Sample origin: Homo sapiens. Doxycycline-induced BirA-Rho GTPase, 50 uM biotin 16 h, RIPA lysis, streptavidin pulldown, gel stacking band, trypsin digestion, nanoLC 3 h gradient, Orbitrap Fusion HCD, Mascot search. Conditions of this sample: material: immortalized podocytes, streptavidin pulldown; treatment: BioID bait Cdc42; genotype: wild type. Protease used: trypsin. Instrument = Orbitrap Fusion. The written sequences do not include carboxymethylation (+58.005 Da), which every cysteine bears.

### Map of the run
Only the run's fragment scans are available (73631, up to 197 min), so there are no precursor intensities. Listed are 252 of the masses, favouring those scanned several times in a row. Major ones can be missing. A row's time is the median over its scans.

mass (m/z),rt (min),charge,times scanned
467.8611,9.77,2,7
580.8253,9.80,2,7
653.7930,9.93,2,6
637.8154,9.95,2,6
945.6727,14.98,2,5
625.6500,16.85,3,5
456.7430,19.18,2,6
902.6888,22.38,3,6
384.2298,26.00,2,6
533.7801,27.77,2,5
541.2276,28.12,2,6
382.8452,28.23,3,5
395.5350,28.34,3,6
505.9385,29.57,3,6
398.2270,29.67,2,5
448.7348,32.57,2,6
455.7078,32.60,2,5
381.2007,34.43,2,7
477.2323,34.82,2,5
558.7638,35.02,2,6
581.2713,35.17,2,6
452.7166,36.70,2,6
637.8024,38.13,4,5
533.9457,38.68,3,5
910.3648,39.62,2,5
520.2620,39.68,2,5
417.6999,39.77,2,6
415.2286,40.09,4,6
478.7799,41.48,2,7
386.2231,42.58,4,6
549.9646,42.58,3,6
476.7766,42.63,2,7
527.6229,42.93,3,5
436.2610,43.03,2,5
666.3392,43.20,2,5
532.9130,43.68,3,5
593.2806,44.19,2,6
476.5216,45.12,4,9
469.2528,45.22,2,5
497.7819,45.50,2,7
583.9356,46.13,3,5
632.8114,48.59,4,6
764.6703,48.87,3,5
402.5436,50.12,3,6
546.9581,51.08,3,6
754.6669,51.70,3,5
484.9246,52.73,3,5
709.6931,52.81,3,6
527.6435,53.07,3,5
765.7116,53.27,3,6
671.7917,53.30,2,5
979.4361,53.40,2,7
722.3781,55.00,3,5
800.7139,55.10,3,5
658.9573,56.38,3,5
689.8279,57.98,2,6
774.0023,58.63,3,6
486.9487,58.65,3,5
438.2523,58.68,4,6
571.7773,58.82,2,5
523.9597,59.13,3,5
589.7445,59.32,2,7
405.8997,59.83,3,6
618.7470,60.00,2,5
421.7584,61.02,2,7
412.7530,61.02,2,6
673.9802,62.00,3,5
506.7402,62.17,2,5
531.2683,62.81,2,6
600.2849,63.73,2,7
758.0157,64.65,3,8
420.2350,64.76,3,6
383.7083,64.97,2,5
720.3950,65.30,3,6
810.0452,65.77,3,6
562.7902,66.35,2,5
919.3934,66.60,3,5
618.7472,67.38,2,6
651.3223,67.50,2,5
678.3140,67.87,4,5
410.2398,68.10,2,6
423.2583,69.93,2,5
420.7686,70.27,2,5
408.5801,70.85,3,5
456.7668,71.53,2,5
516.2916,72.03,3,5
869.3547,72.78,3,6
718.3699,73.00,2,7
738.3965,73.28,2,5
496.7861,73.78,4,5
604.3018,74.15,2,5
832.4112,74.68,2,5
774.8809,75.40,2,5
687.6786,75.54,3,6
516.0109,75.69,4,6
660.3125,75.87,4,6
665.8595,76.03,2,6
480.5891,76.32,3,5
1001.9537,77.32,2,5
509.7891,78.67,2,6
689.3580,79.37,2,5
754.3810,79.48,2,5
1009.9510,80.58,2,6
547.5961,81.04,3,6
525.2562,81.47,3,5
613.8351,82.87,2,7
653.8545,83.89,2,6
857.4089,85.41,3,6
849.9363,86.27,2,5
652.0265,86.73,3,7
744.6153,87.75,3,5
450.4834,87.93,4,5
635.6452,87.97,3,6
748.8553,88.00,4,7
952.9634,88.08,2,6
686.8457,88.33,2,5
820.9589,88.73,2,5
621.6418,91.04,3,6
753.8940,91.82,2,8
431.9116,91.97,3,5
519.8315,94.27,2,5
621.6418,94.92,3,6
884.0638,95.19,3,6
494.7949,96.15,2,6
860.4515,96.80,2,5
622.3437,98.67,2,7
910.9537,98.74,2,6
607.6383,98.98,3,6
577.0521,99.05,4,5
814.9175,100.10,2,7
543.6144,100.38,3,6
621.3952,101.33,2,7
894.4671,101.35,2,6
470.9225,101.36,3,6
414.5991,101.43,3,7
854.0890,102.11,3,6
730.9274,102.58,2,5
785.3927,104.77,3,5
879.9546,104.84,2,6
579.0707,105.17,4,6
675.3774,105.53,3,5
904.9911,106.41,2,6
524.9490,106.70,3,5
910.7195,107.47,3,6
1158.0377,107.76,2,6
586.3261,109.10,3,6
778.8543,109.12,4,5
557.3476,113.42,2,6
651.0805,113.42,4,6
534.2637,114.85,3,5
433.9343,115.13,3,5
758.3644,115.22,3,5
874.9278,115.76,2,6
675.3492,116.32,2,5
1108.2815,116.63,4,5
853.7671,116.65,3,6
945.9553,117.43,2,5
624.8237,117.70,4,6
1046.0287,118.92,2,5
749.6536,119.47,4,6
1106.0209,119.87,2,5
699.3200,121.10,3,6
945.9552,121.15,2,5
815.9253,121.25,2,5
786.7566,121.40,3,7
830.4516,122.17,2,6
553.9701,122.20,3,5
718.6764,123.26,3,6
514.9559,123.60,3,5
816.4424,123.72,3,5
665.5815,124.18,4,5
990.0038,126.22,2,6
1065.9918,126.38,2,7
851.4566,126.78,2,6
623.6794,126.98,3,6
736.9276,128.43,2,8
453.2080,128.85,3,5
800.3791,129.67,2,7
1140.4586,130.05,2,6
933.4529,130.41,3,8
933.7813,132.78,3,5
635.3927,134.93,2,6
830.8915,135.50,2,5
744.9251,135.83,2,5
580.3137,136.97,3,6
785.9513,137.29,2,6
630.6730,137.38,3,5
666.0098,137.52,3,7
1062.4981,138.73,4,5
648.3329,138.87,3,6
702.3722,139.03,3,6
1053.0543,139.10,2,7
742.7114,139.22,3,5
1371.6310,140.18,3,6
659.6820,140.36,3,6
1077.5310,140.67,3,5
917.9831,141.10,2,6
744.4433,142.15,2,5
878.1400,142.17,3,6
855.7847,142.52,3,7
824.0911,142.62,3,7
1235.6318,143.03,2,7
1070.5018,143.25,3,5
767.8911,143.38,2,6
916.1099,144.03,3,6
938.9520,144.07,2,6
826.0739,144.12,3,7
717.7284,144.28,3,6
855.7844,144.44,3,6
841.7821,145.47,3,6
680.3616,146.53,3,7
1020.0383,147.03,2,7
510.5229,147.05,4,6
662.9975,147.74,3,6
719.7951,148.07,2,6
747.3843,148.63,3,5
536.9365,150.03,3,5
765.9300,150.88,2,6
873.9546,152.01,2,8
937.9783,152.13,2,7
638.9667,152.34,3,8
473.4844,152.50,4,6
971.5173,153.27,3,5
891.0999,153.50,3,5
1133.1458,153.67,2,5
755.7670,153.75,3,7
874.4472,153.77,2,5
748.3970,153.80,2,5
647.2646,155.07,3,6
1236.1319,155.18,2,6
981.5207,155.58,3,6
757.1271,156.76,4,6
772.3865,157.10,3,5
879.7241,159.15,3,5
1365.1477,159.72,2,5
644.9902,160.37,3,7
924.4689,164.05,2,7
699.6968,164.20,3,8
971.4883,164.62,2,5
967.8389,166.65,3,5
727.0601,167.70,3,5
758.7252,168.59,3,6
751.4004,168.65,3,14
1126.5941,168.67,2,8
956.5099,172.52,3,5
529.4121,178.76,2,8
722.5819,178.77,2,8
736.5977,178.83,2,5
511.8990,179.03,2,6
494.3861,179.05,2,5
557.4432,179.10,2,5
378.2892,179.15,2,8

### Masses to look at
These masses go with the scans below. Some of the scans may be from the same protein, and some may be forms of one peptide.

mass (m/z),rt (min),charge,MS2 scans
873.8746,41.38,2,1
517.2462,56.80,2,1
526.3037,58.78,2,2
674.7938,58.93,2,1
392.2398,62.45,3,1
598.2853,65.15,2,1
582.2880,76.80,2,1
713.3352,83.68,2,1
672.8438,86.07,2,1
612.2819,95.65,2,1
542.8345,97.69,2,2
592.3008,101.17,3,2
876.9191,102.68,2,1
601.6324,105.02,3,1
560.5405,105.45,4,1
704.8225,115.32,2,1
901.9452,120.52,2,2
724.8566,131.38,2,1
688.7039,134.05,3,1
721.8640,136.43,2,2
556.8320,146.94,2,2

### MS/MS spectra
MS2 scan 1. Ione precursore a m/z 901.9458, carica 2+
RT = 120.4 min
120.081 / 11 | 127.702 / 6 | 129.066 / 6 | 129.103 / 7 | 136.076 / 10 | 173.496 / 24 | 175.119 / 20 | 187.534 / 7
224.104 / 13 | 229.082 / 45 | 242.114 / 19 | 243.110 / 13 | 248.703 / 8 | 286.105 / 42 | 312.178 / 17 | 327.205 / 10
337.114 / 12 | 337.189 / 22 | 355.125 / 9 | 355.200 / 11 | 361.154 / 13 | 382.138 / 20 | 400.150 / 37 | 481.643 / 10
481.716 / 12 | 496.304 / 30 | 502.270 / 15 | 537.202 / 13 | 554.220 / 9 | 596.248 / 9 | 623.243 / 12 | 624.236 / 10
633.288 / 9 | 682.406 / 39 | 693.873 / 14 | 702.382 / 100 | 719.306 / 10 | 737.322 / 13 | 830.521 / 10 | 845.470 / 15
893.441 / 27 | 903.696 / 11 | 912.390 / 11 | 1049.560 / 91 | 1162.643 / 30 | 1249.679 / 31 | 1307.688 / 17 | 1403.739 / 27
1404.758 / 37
Candidates, best first:
1. [+27.9949]-EAGNPGSLFGYSVALHR [90%]
Protein: Integrin alpha-3 (ITGA3, P26006)
Interpreted peaks: {"175.119": "y1+ +R", "312.178": "y2+ +H", "496.304": "y4+ +AL", "682.406": "y6+ +SV", "845.470": "y7+ +Y", "1049.560": "y9+ +FG", "1162.643": "y10+ +L", "1249.679": "y11+ +S", "1403.739": "y13+ +PG", "702.382": "y13++", "229.082": "b2+ +[+27.9949]-EA", "286.105": "b3+ +G", "400.150": "b4+ +N", "554.220": "b6+ +PG", "693.873": "y13-NH3++", "382.138": "b4-H2O+", "537.202": "b6-NH3+", "623.243": "b7-H2O+", "624.236": "b7-NH3+", "737.322": "b8-NH3+", "893.441": "precursor-NH3++", "129.066": "internal-AG", "224.104": "internal-PGS-H2O", "242.114": "internal-PGS", "243.110": "internal-AGN", "355.200": "internal-PGSL", "502.270": "internal-PGSLF", "120.081": "immonium F", "136.076": "immonium Y"}

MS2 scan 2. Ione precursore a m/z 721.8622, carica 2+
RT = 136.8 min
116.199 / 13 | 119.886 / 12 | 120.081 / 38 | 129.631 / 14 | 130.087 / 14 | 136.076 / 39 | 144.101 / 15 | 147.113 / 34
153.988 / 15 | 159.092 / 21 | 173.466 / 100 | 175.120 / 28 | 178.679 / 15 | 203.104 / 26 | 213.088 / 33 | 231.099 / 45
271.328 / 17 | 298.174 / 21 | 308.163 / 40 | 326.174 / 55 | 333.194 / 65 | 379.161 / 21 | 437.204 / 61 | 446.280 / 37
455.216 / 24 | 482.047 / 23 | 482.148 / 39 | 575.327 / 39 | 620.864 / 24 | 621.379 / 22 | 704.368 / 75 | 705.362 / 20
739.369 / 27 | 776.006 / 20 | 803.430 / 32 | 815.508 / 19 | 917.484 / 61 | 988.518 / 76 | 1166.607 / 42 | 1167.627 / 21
Candidates, best first:
1. [-17.0265]-QLTEANVEEIWK [99%]
Protein: DEP domain-containing protein 1B (DEPDC1B, Q8WUY9)
Interpreted peaks: {"147.113": "y1+ +K", "333.194": "y2+ +W", "446.280": "y3+ +I", "575.327": "y4+ +E", "704.368": "y5+ +E", "803.430": "y6+ +V", "917.484": "y7+ +N", "988.518": "y8+ +A", "326.174": "b3+ +[-17.0265]-QLT", "455.216": "b4+ +E", "739.369": "b7+ +ANV", "130.087": "y1-NH3+", "308.163": "b3-H2O+", "437.204": "b4-H2O+", "298.174": "a3+", "203.104": "internal-TE-CO", "213.088": "internal-TE-H2O", "231.099": "internal-TE", "159.092": "immonium W"}

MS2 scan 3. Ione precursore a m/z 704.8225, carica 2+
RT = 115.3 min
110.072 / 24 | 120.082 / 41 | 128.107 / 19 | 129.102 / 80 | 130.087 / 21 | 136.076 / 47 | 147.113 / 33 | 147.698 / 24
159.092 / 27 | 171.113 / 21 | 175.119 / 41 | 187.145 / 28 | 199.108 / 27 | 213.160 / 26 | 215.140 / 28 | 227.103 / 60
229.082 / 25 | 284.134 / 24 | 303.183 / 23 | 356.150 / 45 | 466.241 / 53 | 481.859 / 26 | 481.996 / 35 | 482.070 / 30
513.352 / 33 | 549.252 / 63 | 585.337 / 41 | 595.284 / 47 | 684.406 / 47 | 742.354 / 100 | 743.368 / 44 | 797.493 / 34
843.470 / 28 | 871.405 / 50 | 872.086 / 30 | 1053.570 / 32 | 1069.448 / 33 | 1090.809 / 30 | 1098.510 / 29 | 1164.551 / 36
Candidates, best first:
1. [-17.0265]-QISPEEFEYQR [99%]
Protein: DEP domain-containing protein 1B (DEPDC1B, Q8WUY9)
Interpreted peaks: {"175.119": "y1+ +R", "303.183": "y2+ +Q", "466.241": "y3+ +Y", "595.284": "y4+ +E", "742.354": "y5+ +F", "871.405": "y6+ +E", "549.252": "y8++ +PE", "120.082": "immonium F", "136.076": "immonium Y"}

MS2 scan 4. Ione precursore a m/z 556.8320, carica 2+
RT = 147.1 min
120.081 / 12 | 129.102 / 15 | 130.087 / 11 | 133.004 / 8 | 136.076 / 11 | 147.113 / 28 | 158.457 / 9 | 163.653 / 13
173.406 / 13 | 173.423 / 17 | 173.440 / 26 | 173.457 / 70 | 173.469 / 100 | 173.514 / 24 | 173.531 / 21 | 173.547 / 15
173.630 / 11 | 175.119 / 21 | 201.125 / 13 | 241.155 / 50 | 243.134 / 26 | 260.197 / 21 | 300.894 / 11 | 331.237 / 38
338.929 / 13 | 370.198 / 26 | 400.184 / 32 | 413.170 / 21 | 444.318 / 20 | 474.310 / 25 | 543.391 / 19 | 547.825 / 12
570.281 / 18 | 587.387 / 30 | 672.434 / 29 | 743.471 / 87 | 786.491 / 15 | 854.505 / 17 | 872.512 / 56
Candidates, best first:
1. [+27.9949]-VLEAEVLALK [85%]
2. other [15%]
Protein: Merlin (NF2, P35240)
Interpreted peaks: {"147.113": "y1+ +K", "260.197": "y2+ +L", "331.237": "y3+ +A", "444.318": "y4+ +L", "543.391": "y5+ +V", "672.434": "y6+ +E", "743.471": "y7+ +A", "872.512": "y8+ +E", "241.155": "b2+ +[+27.9949]-VL", "370.198": "b3+ +E", "570.281": "b5+ +AE", "129.102": "y1-H2O+", "130.087": "y1-NH3+", "854.505": "y8-H2O+", "547.825": "precursor-H2O++", "243.134": "internal-LE"}

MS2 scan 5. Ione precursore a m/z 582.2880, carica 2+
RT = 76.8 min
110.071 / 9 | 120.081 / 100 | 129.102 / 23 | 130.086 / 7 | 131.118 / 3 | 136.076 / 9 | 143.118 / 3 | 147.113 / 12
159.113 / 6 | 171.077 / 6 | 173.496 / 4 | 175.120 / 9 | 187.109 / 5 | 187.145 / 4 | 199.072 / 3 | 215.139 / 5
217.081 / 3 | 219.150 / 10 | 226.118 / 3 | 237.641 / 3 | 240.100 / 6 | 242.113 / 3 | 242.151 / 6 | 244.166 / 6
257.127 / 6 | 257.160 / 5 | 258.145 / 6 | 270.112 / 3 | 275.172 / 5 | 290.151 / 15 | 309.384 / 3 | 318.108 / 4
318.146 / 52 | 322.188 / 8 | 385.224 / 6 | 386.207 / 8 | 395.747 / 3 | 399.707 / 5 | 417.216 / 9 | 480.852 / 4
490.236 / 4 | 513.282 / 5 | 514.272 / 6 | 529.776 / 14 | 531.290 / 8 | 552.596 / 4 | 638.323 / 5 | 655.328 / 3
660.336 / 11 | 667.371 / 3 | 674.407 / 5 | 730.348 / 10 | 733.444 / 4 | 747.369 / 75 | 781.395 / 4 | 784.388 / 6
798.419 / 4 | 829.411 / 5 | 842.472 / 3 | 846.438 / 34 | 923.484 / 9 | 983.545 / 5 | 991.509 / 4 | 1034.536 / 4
Candidates, best first:
1. [+27.9949]-AAFVSEQQQK [90%]
Protein: Integrin alpha-3 (ITGA3, P26006)
Interpreted peaks: {"147.113": "y1+ +K", "275.172": "y2+ +Q", "531.290": "y4+ +QQ", "660.336": "y5+ +E", "747.369": "y6+ +S", "846.438": "y7+ +V", "171.077": "b2+ +[+27.9949]-AA", "318.146": "b3+ +F", "417.216": "b4+ +V", "129.102": "y1-H2O+", "130.086": "y1-NH3+", "257.160": "y2-H2O+", "258.145": "y2-NH3+", "385.224": "y3-H2O+", "386.207": "y3-NH3+", "513.282": "y4-H2O+", "514.272": "y4-NH3+", "730.348": "y6-NH3+", "829.411": "y7-NH3+", "290.151": "a3+", "159.113": "internal-VS-CO", "187.109": "internal-VS", "199.072": "internal-SE-H2O", "217.081": "internal-SE", "257.127": "internal-QQ", "120.081": "immonium F"}

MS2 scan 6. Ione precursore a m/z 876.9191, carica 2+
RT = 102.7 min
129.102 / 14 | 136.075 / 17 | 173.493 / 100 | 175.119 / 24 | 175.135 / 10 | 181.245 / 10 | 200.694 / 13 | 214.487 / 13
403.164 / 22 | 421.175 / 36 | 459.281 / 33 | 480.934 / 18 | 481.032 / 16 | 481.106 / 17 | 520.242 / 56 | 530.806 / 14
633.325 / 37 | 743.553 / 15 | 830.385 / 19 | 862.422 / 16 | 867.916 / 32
Candidates, best first:
1. [+27.9949]-YTQVLWSGSEDQRR [40%]
2. other [60%]
Protein: Integrin alpha-3 (ITGA3, P26006), if the peptide is right
Interpreted peaks: {"175.119": "y1+ +R", "459.281": "y3+ +QR", "421.175": "b3+ +[+27.9949]-YTQ", "520.242": "b4+ +V", "633.325": "b5+ +L", "830.385": "y7-NH3+", "403.164": "b3-H2O+", "867.916": "precursor-H2O++", "136.075": "immonium Y"}

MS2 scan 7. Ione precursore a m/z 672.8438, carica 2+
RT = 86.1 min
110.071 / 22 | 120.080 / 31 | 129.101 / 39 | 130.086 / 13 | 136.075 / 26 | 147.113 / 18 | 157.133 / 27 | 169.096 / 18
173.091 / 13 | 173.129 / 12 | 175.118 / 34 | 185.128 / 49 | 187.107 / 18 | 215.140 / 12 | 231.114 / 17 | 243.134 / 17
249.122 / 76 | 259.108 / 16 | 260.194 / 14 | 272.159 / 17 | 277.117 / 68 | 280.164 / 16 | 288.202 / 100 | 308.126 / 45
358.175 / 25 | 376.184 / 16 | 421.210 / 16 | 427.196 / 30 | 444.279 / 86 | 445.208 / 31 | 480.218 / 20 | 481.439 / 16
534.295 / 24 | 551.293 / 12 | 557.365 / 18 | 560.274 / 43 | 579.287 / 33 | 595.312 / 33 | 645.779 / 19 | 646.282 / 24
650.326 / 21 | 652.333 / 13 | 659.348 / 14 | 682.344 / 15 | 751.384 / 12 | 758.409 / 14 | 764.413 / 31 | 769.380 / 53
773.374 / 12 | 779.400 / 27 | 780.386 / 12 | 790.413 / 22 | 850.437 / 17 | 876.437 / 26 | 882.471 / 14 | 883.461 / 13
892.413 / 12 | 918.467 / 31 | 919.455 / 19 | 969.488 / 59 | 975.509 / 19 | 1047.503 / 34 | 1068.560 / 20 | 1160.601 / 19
Candidates, best first:
1. EFVSISSPAHVAT [99%]
Protein: E3 ubiquitin-protein ligase CBL (CBL, P22681)
Interpreted peaks: {"595.312": "y6+", "682.344": "y7+ +S", "769.380": "y8+ +S", "882.471": "y9+ +I", "969.488": "y10+ +S", "1068.560": "y11+ +V", "277.117": "b2+ +EF", "376.184": "b3+ +V", "918.467": "b9+", "173.091": "y2-H2O+", "272.159": "y3-H2O+", "751.384": "y8-H2O+", "259.108": "b2-H2O+", "358.175": "b3-H2O+", "445.208": "b4-H2O+", "249.122": "a2+", "110.071": "immonium H", "120.080": "immonium F"}
Probable second peptide in the scan: LALEQQQLICK, charge 2, m/z 672.86; its peaks: y1+ 147.113, b2+ 185.128, y2+ 308.126, y3+ 421.210, y4+ 534.295, y6+ 790.413, y8+ 1047.503

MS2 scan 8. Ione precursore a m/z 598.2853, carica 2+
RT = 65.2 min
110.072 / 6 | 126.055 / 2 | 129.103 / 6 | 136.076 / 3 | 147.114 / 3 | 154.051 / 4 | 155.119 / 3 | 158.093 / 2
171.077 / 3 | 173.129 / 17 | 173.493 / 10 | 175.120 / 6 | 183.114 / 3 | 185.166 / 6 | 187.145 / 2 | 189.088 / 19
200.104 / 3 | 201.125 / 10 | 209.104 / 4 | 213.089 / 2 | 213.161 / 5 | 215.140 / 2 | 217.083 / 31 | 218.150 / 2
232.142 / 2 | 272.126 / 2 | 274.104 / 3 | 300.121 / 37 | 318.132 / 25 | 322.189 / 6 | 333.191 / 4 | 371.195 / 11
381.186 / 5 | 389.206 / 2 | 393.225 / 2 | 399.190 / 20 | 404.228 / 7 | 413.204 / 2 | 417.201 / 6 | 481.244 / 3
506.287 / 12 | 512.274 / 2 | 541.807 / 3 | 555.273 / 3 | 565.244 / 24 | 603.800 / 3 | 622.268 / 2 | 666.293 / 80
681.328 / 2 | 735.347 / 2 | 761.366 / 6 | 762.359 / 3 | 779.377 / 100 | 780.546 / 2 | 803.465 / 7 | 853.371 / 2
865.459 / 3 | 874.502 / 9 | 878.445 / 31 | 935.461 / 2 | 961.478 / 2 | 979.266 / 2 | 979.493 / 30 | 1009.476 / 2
Candidates, best first:
1. SETVLTCATGR [99%]
Protein: Integrin alpha-3 (ITGA3, P26006)
Interpreted peaks: {"175.120": "y1+ +R", "232.142": "y2+ +G", "333.191": "y3+ +T", "404.228": "y4+ +A", "565.244": "y5+ +C", "666.293": "y6+ +T", "779.377": "y7+ +L", "878.445": "y8+ +V", "979.493": "y9+ +T", "217.083": "b2+ +SE", "318.132": "b3+ +T", "417.201": "b4+ +V", "158.093": "y1-NH3+", "761.366": "y7-H2O+", "381.186": "y7-H2O++", "961.478": "y9-H2O+", "481.244": "y9-H2O++", "300.121": "b3-H2O+", "399.190": "b4-H2O+", "512.274": "b5-H2O+", "189.088": "a2+", "389.206": "a4+", "173.129": "internal-TV-CO", "183.114": "internal-TV-H2O", "185.166": "internal-VL-CO", "187.145": "internal-LT-CO", "201.125": "internal-TV", "213.161": "internal-VL", "215.140": "internal-LT"}

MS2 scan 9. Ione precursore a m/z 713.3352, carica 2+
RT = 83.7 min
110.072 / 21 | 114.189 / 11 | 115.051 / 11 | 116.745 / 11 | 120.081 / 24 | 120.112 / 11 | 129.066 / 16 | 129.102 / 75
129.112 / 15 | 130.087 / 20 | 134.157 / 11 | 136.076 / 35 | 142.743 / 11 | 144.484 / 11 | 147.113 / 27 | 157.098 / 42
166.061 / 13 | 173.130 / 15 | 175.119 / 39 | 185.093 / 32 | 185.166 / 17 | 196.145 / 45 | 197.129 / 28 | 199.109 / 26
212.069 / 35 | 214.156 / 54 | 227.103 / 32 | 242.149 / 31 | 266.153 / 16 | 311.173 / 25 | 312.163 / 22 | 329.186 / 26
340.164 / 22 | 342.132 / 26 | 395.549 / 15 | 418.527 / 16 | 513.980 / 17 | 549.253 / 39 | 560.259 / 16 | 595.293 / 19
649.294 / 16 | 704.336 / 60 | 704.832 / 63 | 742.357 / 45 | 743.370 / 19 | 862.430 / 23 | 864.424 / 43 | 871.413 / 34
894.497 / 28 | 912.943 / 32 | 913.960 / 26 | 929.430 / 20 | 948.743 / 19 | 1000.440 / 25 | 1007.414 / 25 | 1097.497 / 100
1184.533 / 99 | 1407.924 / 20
Relative to scan 3, the neutral mass is about 17.03 Da heavier. Recurring here: scan 3's y1+, y4+, y5+, y6+ and y8++.
Candidates, best first:
1. QISPEEFEYQR [99%]
Protein: DEP domain-containing protein 1B (DEPDC1B, Q8WUY9)
Interpreted peaks: {"175.119": "y1+ +R", "595.293": "y4+ +EYQ", "742.357": "y5+ +F", "871.413": "y6+ +E", "1000.440": "y7+ +E", "1097.497": "y8+ +P", "549.253": "y8++", "1184.533": "y9+ +S", "242.149": "b2+ +QI", "329.186": "b3+ +S", "311.173": "b3-H2O+", "312.163": "b3-NH3+", "214.156": "a2+", "704.336": "precursor-H2O++", "704.832": "precursor-NH3++", "157.098": "internal-SP-CO", "185.093": "internal-SP", "199.109": "internal-PE-CO", "227.103": "internal-PE", "120.081": "immonium F", "136.076": "immonium Y"}

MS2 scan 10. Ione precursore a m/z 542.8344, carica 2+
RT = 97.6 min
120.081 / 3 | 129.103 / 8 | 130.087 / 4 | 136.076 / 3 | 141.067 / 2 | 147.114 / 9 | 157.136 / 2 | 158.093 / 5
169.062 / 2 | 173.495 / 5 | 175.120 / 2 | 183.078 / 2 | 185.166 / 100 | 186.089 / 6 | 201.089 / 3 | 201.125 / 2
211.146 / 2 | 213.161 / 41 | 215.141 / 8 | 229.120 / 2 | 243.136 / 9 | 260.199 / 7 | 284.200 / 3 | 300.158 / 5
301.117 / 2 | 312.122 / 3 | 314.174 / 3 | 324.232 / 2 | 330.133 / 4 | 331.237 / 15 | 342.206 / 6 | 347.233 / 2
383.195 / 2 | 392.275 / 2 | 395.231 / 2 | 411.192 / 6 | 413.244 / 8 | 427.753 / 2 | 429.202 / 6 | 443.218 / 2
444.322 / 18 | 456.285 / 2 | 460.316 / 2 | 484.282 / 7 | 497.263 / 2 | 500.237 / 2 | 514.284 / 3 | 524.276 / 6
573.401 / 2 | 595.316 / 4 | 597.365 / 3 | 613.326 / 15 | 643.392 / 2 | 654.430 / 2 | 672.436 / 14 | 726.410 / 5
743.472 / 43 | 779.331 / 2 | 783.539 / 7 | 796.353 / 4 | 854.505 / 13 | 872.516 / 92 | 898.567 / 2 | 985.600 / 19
Against scan 4, this peptide measures about 28.00 Da lighter. Shared peaks include that scan's y1+, y2+, y3+, y4+, y6+, y7+ and y8+. Moved by the same mass: that scan's b2+ to 213.161, b3+ to 342.206.
Candidates, best first:
1. VLEAEVLALK [99%]
Protein: Merlin (NF2, P35240)
Interpreted peaks: {"147.114": "y1+ +K", "260.199": "y2+ +L", "331.237": "y3+ +A", "444.322": "y4+ +L", "672.436": "y6+ +EV", "743.472": "y7+ +A", "872.516": "y8+ +E", "985.600": "y9+ +L", "213.161": "b2+ +VL", "342.206": "b3+ +E", "413.244": "b4+ +A", "129.103": "y1-H2O+", "130.087": "y1-NH3+", "654.430": "y6-H2O+", "854.505": "y8-H2O+", "427.753": "y8-H2O++", "395.231": "b4-H2O+", "524.276": "b5-H2O+", "185.166": "a2+", "183.078": "internal-EA-H2O", "201.089": "internal-EA", "201.125": "internal-EV-CO", "215.141": "internal-LE-CO", "229.120": "internal-EV", "243.136": "internal-LE", "284.200": "internal-VLA", "300.158": "internal-AEV", "312.122": "internal-EAE-H2O", "314.174": "internal-LEA", "330.133": "internal-EAE", "429.202": "internal-EAEV", "443.218": "internal-LEAE"}
Probable second peptide in the scan: NADPILISLK, charge 2, m/z 542.32; its peaks: b2+ 186.089, b3+ 301.117, y3+ 347.233, y4+ 460.316, y5+ 573.401, y7+ 783.539, y8+ 898.567

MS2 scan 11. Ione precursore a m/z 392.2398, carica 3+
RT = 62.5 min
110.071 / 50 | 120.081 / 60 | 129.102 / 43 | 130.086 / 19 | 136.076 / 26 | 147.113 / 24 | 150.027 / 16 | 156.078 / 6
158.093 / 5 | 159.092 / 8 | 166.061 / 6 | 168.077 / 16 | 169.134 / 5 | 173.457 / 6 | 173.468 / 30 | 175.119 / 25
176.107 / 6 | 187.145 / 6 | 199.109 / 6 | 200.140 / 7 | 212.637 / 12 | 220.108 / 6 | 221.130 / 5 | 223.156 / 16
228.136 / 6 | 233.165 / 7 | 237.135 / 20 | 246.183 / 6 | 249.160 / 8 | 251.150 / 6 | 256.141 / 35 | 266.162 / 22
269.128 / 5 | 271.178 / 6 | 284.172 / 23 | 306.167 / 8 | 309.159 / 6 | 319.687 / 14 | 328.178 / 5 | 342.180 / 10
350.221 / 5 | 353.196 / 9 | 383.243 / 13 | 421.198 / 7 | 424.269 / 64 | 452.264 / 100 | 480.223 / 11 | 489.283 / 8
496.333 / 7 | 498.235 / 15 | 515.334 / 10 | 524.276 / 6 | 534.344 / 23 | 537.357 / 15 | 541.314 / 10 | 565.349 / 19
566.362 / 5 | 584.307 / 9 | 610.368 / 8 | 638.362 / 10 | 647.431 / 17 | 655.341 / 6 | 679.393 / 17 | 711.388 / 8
Candidates, best first:
1. [+27.9949]-ARPVINIVHK [70%]
2. other [30%]
Protein: Integrin alpha-3 (ITGA3, P26006), if the peptide is right
Interpreted peaks: {"147.113": "y1+ +K", "284.172": "y2+ +H", "383.243": "y3+ +V", "496.333": "y4+ +I", "610.368": "y5+ +N", "256.141": "b2+ +[+27.9949]-AR", "353.196": "b3+ +P", "452.264": "b4+ +V", "565.349": "b5+ +I", "679.393": "b6+ +N", "129.102": "y1-H2O+", "130.086": "y1-NH3+", "266.162": "y2-H2O+", "424.269": "a4+", "537.357": "a5+", "350.221": "internal-IVH", "110.071": "immonium H"}

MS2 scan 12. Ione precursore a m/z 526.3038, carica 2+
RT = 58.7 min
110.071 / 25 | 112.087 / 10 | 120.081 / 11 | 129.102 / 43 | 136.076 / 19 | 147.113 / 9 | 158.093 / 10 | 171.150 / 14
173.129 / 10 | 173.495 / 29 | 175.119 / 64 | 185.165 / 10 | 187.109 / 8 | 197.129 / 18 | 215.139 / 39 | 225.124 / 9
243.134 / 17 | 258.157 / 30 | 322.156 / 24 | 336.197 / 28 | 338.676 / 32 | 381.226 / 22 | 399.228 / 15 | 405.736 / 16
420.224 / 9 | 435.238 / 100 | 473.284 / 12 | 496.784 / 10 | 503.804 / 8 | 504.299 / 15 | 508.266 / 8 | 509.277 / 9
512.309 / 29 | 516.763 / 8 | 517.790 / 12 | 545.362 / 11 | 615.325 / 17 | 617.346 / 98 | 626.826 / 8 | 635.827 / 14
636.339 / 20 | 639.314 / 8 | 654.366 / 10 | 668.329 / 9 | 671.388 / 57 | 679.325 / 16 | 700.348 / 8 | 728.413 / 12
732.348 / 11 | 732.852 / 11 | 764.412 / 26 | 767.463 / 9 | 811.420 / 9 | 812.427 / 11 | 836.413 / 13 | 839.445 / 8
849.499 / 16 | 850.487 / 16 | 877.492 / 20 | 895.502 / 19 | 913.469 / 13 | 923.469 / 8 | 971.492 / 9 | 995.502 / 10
Candidates, best first:
1. [-17.0265]-QLRPTGQLR [99%]
Protein: SH3 and PX domain-containing protein 2A (SH3PXD2A, Q5TCZ1)
Interpreted peaks: {"175.119": "y1+ +R", "473.284": "y4+ +GQL", "671.388": "y6+ +PT", "336.197": "y6++", "225.124": "b2+ +[-17.0265]-QL", "381.226": "b3+ +R", "764.412": "b7+", "877.492": "b8+ +L", "158.093": "y1-NH3+", "654.366": "y6-NH3+", "405.736": "y7-NH3++", "197.129": "a2+", "849.499": "a8+", "517.790": "precursor-NH3++", "112.087": "immonium R-NH3"}

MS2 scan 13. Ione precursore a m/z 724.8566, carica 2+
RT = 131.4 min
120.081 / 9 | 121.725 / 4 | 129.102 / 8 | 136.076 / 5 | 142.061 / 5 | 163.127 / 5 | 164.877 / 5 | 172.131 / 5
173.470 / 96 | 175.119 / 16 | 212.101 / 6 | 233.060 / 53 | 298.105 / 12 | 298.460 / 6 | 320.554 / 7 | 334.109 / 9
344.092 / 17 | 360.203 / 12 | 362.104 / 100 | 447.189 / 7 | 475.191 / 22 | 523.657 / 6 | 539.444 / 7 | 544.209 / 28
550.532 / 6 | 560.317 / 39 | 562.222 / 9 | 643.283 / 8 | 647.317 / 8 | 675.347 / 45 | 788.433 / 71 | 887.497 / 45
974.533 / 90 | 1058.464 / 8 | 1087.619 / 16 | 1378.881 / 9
Candidates, best first:
1. CAELEEALQKTR [90%]
Protein: Citron Rho-interacting kinase (CIT, O14578)
Interpreted peaks: {"175.119": "y1+ +R", "974.533": "y8+", "1087.619": "y9+ +L", "233.060": "b2+ +CA", "362.104": "b3+ +E", "475.191": "b4+ +L", "344.092": "b3-H2O+", "334.109": "a3+"}

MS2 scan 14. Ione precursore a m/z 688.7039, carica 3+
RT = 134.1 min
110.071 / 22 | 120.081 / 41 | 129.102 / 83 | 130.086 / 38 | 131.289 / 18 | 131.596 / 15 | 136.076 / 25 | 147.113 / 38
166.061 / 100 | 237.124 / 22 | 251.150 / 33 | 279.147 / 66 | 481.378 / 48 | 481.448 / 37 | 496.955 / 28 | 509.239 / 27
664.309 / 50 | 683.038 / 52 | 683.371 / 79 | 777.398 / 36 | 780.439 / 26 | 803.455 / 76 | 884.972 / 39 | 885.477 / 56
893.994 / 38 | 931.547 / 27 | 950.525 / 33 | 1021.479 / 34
Candidates, best first:
1. [+27.9949]-HLQEQLNELKTEIEALK [40%]
2. other [60%]
Protein: Merlin (NF2, P35240), if the peptide is right
Interpreted peaks: {"147.113": "y1+ +K", "803.455": "y7+", "931.547": "y8+ +K", "166.061": "b1+ +[+27.9949]-H", "279.147": "b2+ +L", "664.309": "b5+ +QEQ", "777.398": "b6+ +L", "129.102": "y1-H2O+", "130.086": "y1-NH3+", "884.972": "y15-NH3++", "251.150": "a2+", "683.038": "precursor-NH3+++", "110.071": "immonium H", "683.371": "precursor-NH3+++ M+1", "885.477": "y15-NH3++ M+1"}

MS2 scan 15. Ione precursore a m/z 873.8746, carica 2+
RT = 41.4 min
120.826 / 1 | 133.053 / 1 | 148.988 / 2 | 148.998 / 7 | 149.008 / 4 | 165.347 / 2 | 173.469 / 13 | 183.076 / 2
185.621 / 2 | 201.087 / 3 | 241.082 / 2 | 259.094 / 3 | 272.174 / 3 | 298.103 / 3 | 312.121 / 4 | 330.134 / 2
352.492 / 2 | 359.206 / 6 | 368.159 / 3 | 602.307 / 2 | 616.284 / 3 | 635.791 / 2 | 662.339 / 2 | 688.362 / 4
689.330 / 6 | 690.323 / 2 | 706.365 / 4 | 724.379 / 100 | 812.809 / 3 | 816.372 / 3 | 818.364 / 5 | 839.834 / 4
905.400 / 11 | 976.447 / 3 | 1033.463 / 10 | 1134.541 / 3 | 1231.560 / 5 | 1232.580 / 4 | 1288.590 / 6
Candidates, best first:
1. EAEEGPTGASESQDSPR [99%]
Protein: SH3 and PX domain-containing protein 2A (SH3PXD2A, Q5TCZ1)
Interpreted peaks: {"272.174": "y2+ +PR", "359.206": "y3+ +S", "689.330": "y6+ +SQD", "818.364": "y7+ +E", "905.400": "y8+ +S", "976.447": "y9+ +A", "1033.463": "y10+ +G", "1231.560": "y12+ +PT", "616.284": "y12++", "1288.590": "y13+ +G", "201.087": "b2+ +EA", "330.134": "b3+ +E", "635.791": "y13-H2O++", "183.076": "b2-H2O+", "312.121": "b3-H2O+"}

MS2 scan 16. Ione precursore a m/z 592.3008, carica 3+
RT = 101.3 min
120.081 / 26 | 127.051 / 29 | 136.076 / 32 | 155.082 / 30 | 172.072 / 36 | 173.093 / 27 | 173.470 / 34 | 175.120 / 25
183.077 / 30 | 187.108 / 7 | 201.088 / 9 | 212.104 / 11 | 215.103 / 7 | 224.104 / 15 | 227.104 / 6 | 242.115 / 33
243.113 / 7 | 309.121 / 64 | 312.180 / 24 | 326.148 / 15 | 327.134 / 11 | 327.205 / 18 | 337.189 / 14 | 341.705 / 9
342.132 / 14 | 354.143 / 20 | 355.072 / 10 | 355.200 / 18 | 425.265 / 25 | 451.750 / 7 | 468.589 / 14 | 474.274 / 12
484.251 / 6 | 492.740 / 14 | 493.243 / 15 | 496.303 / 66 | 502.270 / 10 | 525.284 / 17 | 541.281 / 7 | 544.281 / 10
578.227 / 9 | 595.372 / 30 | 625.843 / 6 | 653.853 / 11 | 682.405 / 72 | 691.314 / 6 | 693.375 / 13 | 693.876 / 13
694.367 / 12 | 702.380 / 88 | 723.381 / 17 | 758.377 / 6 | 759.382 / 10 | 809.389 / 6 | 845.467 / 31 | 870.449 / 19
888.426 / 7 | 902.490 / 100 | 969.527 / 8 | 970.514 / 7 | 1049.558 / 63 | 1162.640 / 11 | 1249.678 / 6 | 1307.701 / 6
Against scan 1, this peptide measures about 28.00 Da lighter. The peaks in common include scan 1's y2+, y4+, y6+, y7+, y9+, y10+, y11+ and y13++. Shifted by that mass: scan 1's b2+ to 201.088.
Candidates, best first:
1. EAGNPGSLFGYSVALHR [99%]
Protein: Integrin alpha-3 (ITGA3, P26006)
Interpreted peaks: {"175.120": "y1+ +R", "312.180": "y2+ +H", "425.265": "y3+ +L", "496.303": "y4+ +A", "595.372": "y5+ +V", "682.405": "y6+ +S", "341.705": "y6++", "845.467": "y7+ +Y", "902.490": "y8+ +G", "451.750": "y8++", "1049.558": "y9+ +F", "525.284": "y9++", "1162.640": "y10+ +L", "1249.678": "y11+ +S", "653.853": "y12++ +G", "702.380": "y13++ +P", "201.088": "b2+ +EA", "693.375": "y13-H2O++", "183.077": "b2-H2O+", "354.143": "b4-H2O+", "173.093": "a2+", "155.082": "internal-PG", "172.072": "internal-GN", "187.108": "internal-SV", "212.104": "internal-NP", "224.104": "internal-PGS-H2O", "242.115": "internal-PGS", "243.113": "internal-AGN", "326.148": "internal-GNPG", "355.200": "internal-PGSL", "502.270": "internal-PGSLF", "120.081": "immonium F", "136.076": "immonium Y", "693.876": "y13-H2O++ M+1"}

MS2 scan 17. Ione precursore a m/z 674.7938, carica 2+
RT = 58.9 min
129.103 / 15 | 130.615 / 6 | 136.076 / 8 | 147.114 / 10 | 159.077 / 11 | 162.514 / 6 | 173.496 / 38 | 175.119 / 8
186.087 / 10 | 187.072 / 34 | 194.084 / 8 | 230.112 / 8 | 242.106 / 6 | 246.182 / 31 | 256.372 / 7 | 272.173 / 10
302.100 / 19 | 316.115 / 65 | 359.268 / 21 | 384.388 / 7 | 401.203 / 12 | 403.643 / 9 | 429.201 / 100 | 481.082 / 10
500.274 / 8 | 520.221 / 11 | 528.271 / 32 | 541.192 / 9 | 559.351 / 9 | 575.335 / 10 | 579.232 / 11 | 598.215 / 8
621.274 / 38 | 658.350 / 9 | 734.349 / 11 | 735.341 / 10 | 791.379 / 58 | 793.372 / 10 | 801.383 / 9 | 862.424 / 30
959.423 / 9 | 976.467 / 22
Candidates, best first:
1. DADANAGLTSCPR [99%]
Protein: SH3 and PX domain-containing protein 2A (SH3PXD2A, Q5TCZ1)
Interpreted peaks: {"175.119": "y1+ +R", "272.173": "y2+ +P", "520.221": "y4+ +SC", "621.274": "y5+ +T", "734.349": "y6+ +L", "791.379": "y7+ +G", "862.424": "y8+ +A", "976.467": "y9+ +N", "187.072": "b2+ +DA", "302.100": "b3+ +D", "959.423": "y9-NH3+", "541.192": "b6-NH3+", "598.215": "b7-NH3+", "159.077": "a2+"}

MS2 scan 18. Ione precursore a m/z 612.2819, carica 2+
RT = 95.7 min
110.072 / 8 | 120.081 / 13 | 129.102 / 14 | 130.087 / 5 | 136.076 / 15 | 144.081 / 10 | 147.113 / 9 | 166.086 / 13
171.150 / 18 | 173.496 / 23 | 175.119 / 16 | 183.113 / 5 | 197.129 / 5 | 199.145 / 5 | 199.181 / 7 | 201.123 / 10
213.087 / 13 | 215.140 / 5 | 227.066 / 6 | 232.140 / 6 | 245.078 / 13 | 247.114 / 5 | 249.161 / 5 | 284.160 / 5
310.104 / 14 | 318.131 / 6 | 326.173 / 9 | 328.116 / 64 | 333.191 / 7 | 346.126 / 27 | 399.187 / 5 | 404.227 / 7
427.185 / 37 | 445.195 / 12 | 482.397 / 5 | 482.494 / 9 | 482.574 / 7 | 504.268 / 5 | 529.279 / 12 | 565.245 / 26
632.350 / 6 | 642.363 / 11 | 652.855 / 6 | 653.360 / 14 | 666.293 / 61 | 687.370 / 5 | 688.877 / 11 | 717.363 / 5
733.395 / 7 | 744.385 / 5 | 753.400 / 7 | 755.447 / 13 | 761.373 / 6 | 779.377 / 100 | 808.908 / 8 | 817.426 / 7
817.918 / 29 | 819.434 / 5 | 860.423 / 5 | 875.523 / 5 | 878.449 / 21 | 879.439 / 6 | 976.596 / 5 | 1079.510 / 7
Relative to scan 8, this peptide measures about 27.99 Da heavier. Recurring here: that scan's y1+, y2+, y3+, y4+, y5+, y6+, y7+ and y8+. Shifted by that mass: scan 8's b2+ to 245.078, b3+ to 346.126, b4+ to 445.195.
Candidates, best first:
1. [+27.9949]-SETVLTCATGR [85%]
2. other [15%]
Protein: Integrin alpha-3 (ITGA3, P26006)
Interpreted peaks: {"175.119": "y1+ +R", "232.140": "y2+ +G", "333.191": "y3+ +T", "404.227": "y4+ +A", "565.245": "y5+ +C", "666.293": "y6+ +T", "779.377": "y7+ +L", "878.449": "y8+ +V", "245.078": "b2+ +[+27.9949]-SE", "346.126": "b3+ +T", "445.195": "b4+ +V", "761.373": "y7-H2O+", "860.423": "y8-H2O+", "227.066": "b2-H2O+", "328.116": "b3-H2O+", "427.185": "b4-H2O+", "318.131": "a3+", "183.113": "internal-TV-H2O", "197.129": "internal-LT-H2O", "201.123": "internal-TV", "215.140": "internal-LT"}

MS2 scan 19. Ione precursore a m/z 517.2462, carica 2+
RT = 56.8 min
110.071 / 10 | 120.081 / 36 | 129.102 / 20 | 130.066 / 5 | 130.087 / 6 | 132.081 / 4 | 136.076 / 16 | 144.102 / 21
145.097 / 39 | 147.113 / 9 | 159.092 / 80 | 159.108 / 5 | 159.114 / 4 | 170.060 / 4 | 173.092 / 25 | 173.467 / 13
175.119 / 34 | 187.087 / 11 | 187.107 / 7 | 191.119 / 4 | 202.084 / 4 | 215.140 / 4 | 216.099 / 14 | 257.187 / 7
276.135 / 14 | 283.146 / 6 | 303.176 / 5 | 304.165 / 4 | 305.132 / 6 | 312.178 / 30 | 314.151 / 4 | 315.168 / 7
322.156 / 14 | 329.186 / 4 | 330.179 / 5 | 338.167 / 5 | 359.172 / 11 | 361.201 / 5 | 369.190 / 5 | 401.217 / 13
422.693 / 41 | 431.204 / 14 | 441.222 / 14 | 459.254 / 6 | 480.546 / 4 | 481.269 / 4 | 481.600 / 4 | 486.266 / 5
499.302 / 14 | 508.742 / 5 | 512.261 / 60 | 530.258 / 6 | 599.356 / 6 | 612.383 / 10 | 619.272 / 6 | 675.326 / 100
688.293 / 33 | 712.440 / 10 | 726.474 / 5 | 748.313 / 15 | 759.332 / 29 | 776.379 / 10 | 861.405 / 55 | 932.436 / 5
Candidates, best first:
1. TAWYAEHR [99%]
Protein: Merlin (NF2, P35240)
Interpreted peaks: {"175.119": "y1+ +R", "312.178": "y2+ +H", "441.222": "y3+ +E", "512.261": "y4+ +A", "675.326": "y5+ +Y", "338.167": "y5++", "861.405": "y6+ +W", "431.204": "y6++", "932.436": "y7+ +A", "173.092": "b2+ +TA", "359.172": "b3+ +W", "422.693": "y6-NH3++", "145.097": "a2+", "508.742": "precursor-NH3++", "110.071": "immonium H", "136.076": "immonium Y", "159.092": "immonium W"}

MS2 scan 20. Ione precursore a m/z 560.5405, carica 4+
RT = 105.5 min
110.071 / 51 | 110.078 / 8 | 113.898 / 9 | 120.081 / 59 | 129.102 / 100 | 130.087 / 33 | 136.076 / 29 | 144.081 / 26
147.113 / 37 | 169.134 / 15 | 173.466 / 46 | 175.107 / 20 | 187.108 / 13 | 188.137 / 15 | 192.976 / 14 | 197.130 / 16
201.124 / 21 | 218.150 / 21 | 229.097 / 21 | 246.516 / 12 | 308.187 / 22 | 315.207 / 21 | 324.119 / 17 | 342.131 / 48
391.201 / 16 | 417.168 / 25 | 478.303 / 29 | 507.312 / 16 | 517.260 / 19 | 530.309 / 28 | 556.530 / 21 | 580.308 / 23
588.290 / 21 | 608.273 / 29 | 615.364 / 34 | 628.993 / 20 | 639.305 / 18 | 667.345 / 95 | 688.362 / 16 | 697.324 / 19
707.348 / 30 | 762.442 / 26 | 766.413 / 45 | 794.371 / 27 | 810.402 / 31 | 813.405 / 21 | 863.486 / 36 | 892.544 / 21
Candidates, best first:
1. [+27.9949]-VLDHDVSKEEPVTFHFLAK [85%]
2. other [15%]
Protein: Merlin (NF2, P35240)
Interpreted peaks: {"147.113": "y1+ +K", "218.150": "y2+ +A", "478.303": "y4+ +FL", "615.364": "y5+ +H", "308.187": "y5++", "762.442": "y6+ +F", "863.486": "y7+ +T", "530.309": "y9++ +PV", "608.273": "b5+", "707.348": "b6+ +V", "794.371": "b7+ +S", "639.305": "b11++", "129.102": "y1-H2O+", "130.087": "y1-NH3+", "201.124": "y2-NH3+", "517.260": "b9-H2O++", "315.207": "internal-VSK", "110.071": "immonium H", "120.081": "immonium F"}

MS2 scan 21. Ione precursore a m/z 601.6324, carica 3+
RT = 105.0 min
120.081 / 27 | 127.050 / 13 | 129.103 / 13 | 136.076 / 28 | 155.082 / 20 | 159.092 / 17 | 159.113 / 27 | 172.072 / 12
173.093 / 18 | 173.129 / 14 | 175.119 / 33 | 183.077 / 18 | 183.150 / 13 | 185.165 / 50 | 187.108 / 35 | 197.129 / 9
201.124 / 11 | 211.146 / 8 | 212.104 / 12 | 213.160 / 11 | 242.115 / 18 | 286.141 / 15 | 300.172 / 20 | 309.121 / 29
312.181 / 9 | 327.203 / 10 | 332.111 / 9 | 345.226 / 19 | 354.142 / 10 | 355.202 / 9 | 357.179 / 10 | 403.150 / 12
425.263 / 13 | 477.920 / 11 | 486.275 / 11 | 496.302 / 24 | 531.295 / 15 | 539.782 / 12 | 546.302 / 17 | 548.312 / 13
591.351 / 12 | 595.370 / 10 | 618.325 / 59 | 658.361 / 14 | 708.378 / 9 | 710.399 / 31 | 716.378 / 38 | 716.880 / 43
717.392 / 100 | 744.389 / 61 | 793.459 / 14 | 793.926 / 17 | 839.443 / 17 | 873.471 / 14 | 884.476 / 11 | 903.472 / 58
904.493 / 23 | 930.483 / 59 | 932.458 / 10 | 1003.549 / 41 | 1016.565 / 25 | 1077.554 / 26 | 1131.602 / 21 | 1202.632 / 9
Same neutral mass as scan 1, in a different charge state, but 15 min earlier. A modification may sit on another residue here, which would move the fragments between the two sites. Recurring here: scan 1's y1+, y2+ and y4+.
Candidates, best first:
1. EAGNPGSLFGYS[+27.9949]VALHR [90%]
Protein: Integrin alpha-3 (ITGA3, P26006)
Interpreted peaks: {"175.119": "y1+ +R", "312.181": "y2+ +H", "425.263": "y3+ +L", "496.302": "y4+ +A", "595.370": "y5+ +V", "710.399": "y6+ +S[+27.9949]", "873.471": "y7+ +Y", "930.483": "y8+ +G", "1077.554": "y9+ +F", "716.378": "y13++", "183.077": "b2-H2O+", "354.142": "b4-H2O+", "173.093": "a2+", "242.115": "internal-PGS", "286.141": "internal-S[+27.9949]VA", "355.202": "internal-PGSL", "120.081": "immonium F", "136.076": "immonium Y", "716.880": "y13++ M+1"}

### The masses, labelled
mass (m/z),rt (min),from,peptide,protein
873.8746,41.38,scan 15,EAEEGPTGASESQDSPR,SH3PXD2A
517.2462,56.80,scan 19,TAWYAEHR,NF2
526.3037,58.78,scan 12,[-17.0265]-QLRPTGQLR,SH3PXD2A
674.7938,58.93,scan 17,DADANAGLTSCPR,SH3PXD2A
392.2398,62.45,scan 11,[+27.9949]-ARPVINIVHK (uncertain),"ITGA3, if the peptide is right"
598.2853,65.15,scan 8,SETVLTCATGR,ITGA3
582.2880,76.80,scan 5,[+27.9949]-AAFVSEQQQK,ITGA3
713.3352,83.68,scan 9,QISPEEFEYQR,DEPDC1B
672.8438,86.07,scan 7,EFVSISSPAHVAT,CBL
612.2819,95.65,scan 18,[+27.9949]-SETVLTCATGR,ITGA3
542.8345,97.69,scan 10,VLEAEVLALK,NF2
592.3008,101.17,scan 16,EAGNPGSLFGYSVALHR,ITGA3
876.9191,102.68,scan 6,[+27.9949]-YTQVLWSGSEDQRR (only a guess),"ITGA3, if the peptide is right"
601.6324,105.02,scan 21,EAGNPGSLFGYS[+27.9949]VALHR,ITGA3
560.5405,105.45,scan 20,[+27.9949]-VLDHDVSKEEPVTFHFLAK,NF2
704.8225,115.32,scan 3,[-17.0265]-QISPEEFEYQR,DEPDC1B
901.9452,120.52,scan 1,[+27.9949]-EAGNPGSLFGYSVALHR,ITGA3
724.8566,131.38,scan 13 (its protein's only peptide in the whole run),CAELEEALQKTR,CIT (rests on one peptide)
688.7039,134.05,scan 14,[+27.9949]-HLQEQLNELKTEIEALK (only a guess),"NF2, if the peptide is right"
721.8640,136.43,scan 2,[-17.0265]-QLTEANVEEIWK,DEPDC1B
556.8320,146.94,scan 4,[+27.9949]-VLEAEVLALK,NF2

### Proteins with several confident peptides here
- Scans 1, 5, 8, 16, 18 and 21: 3 peptides of Integrin alpha-3 (ITGA3, P26006). These scans cover residues 44-60, 629-638 and 898-908 of its 1051 residues. Scans 6 and 11 may belong here too.
- Scans 2, 3 and 9: 2 peptides of DEP domain-containing protein 1B (DEPDC1B, Q8WUY9). These scans cover residues 176-187 and 434-444 of its 529 residues.
- Scans 4, 10, 19 and 20: 3 peptides of Merlin (NF2, P35240). These scans cover residues 81-99, 189-196 and 430-439 of its 595 residues. Scan 14 may belong here too.
- Scans 12, 15 and 17: 3 peptides of SH3 and PX domain-containing protein 2A (SH3PXD2A, Q5TCZ1). These scans cover residues 533-549, 739-751 and 781-789 of its 1133 residues.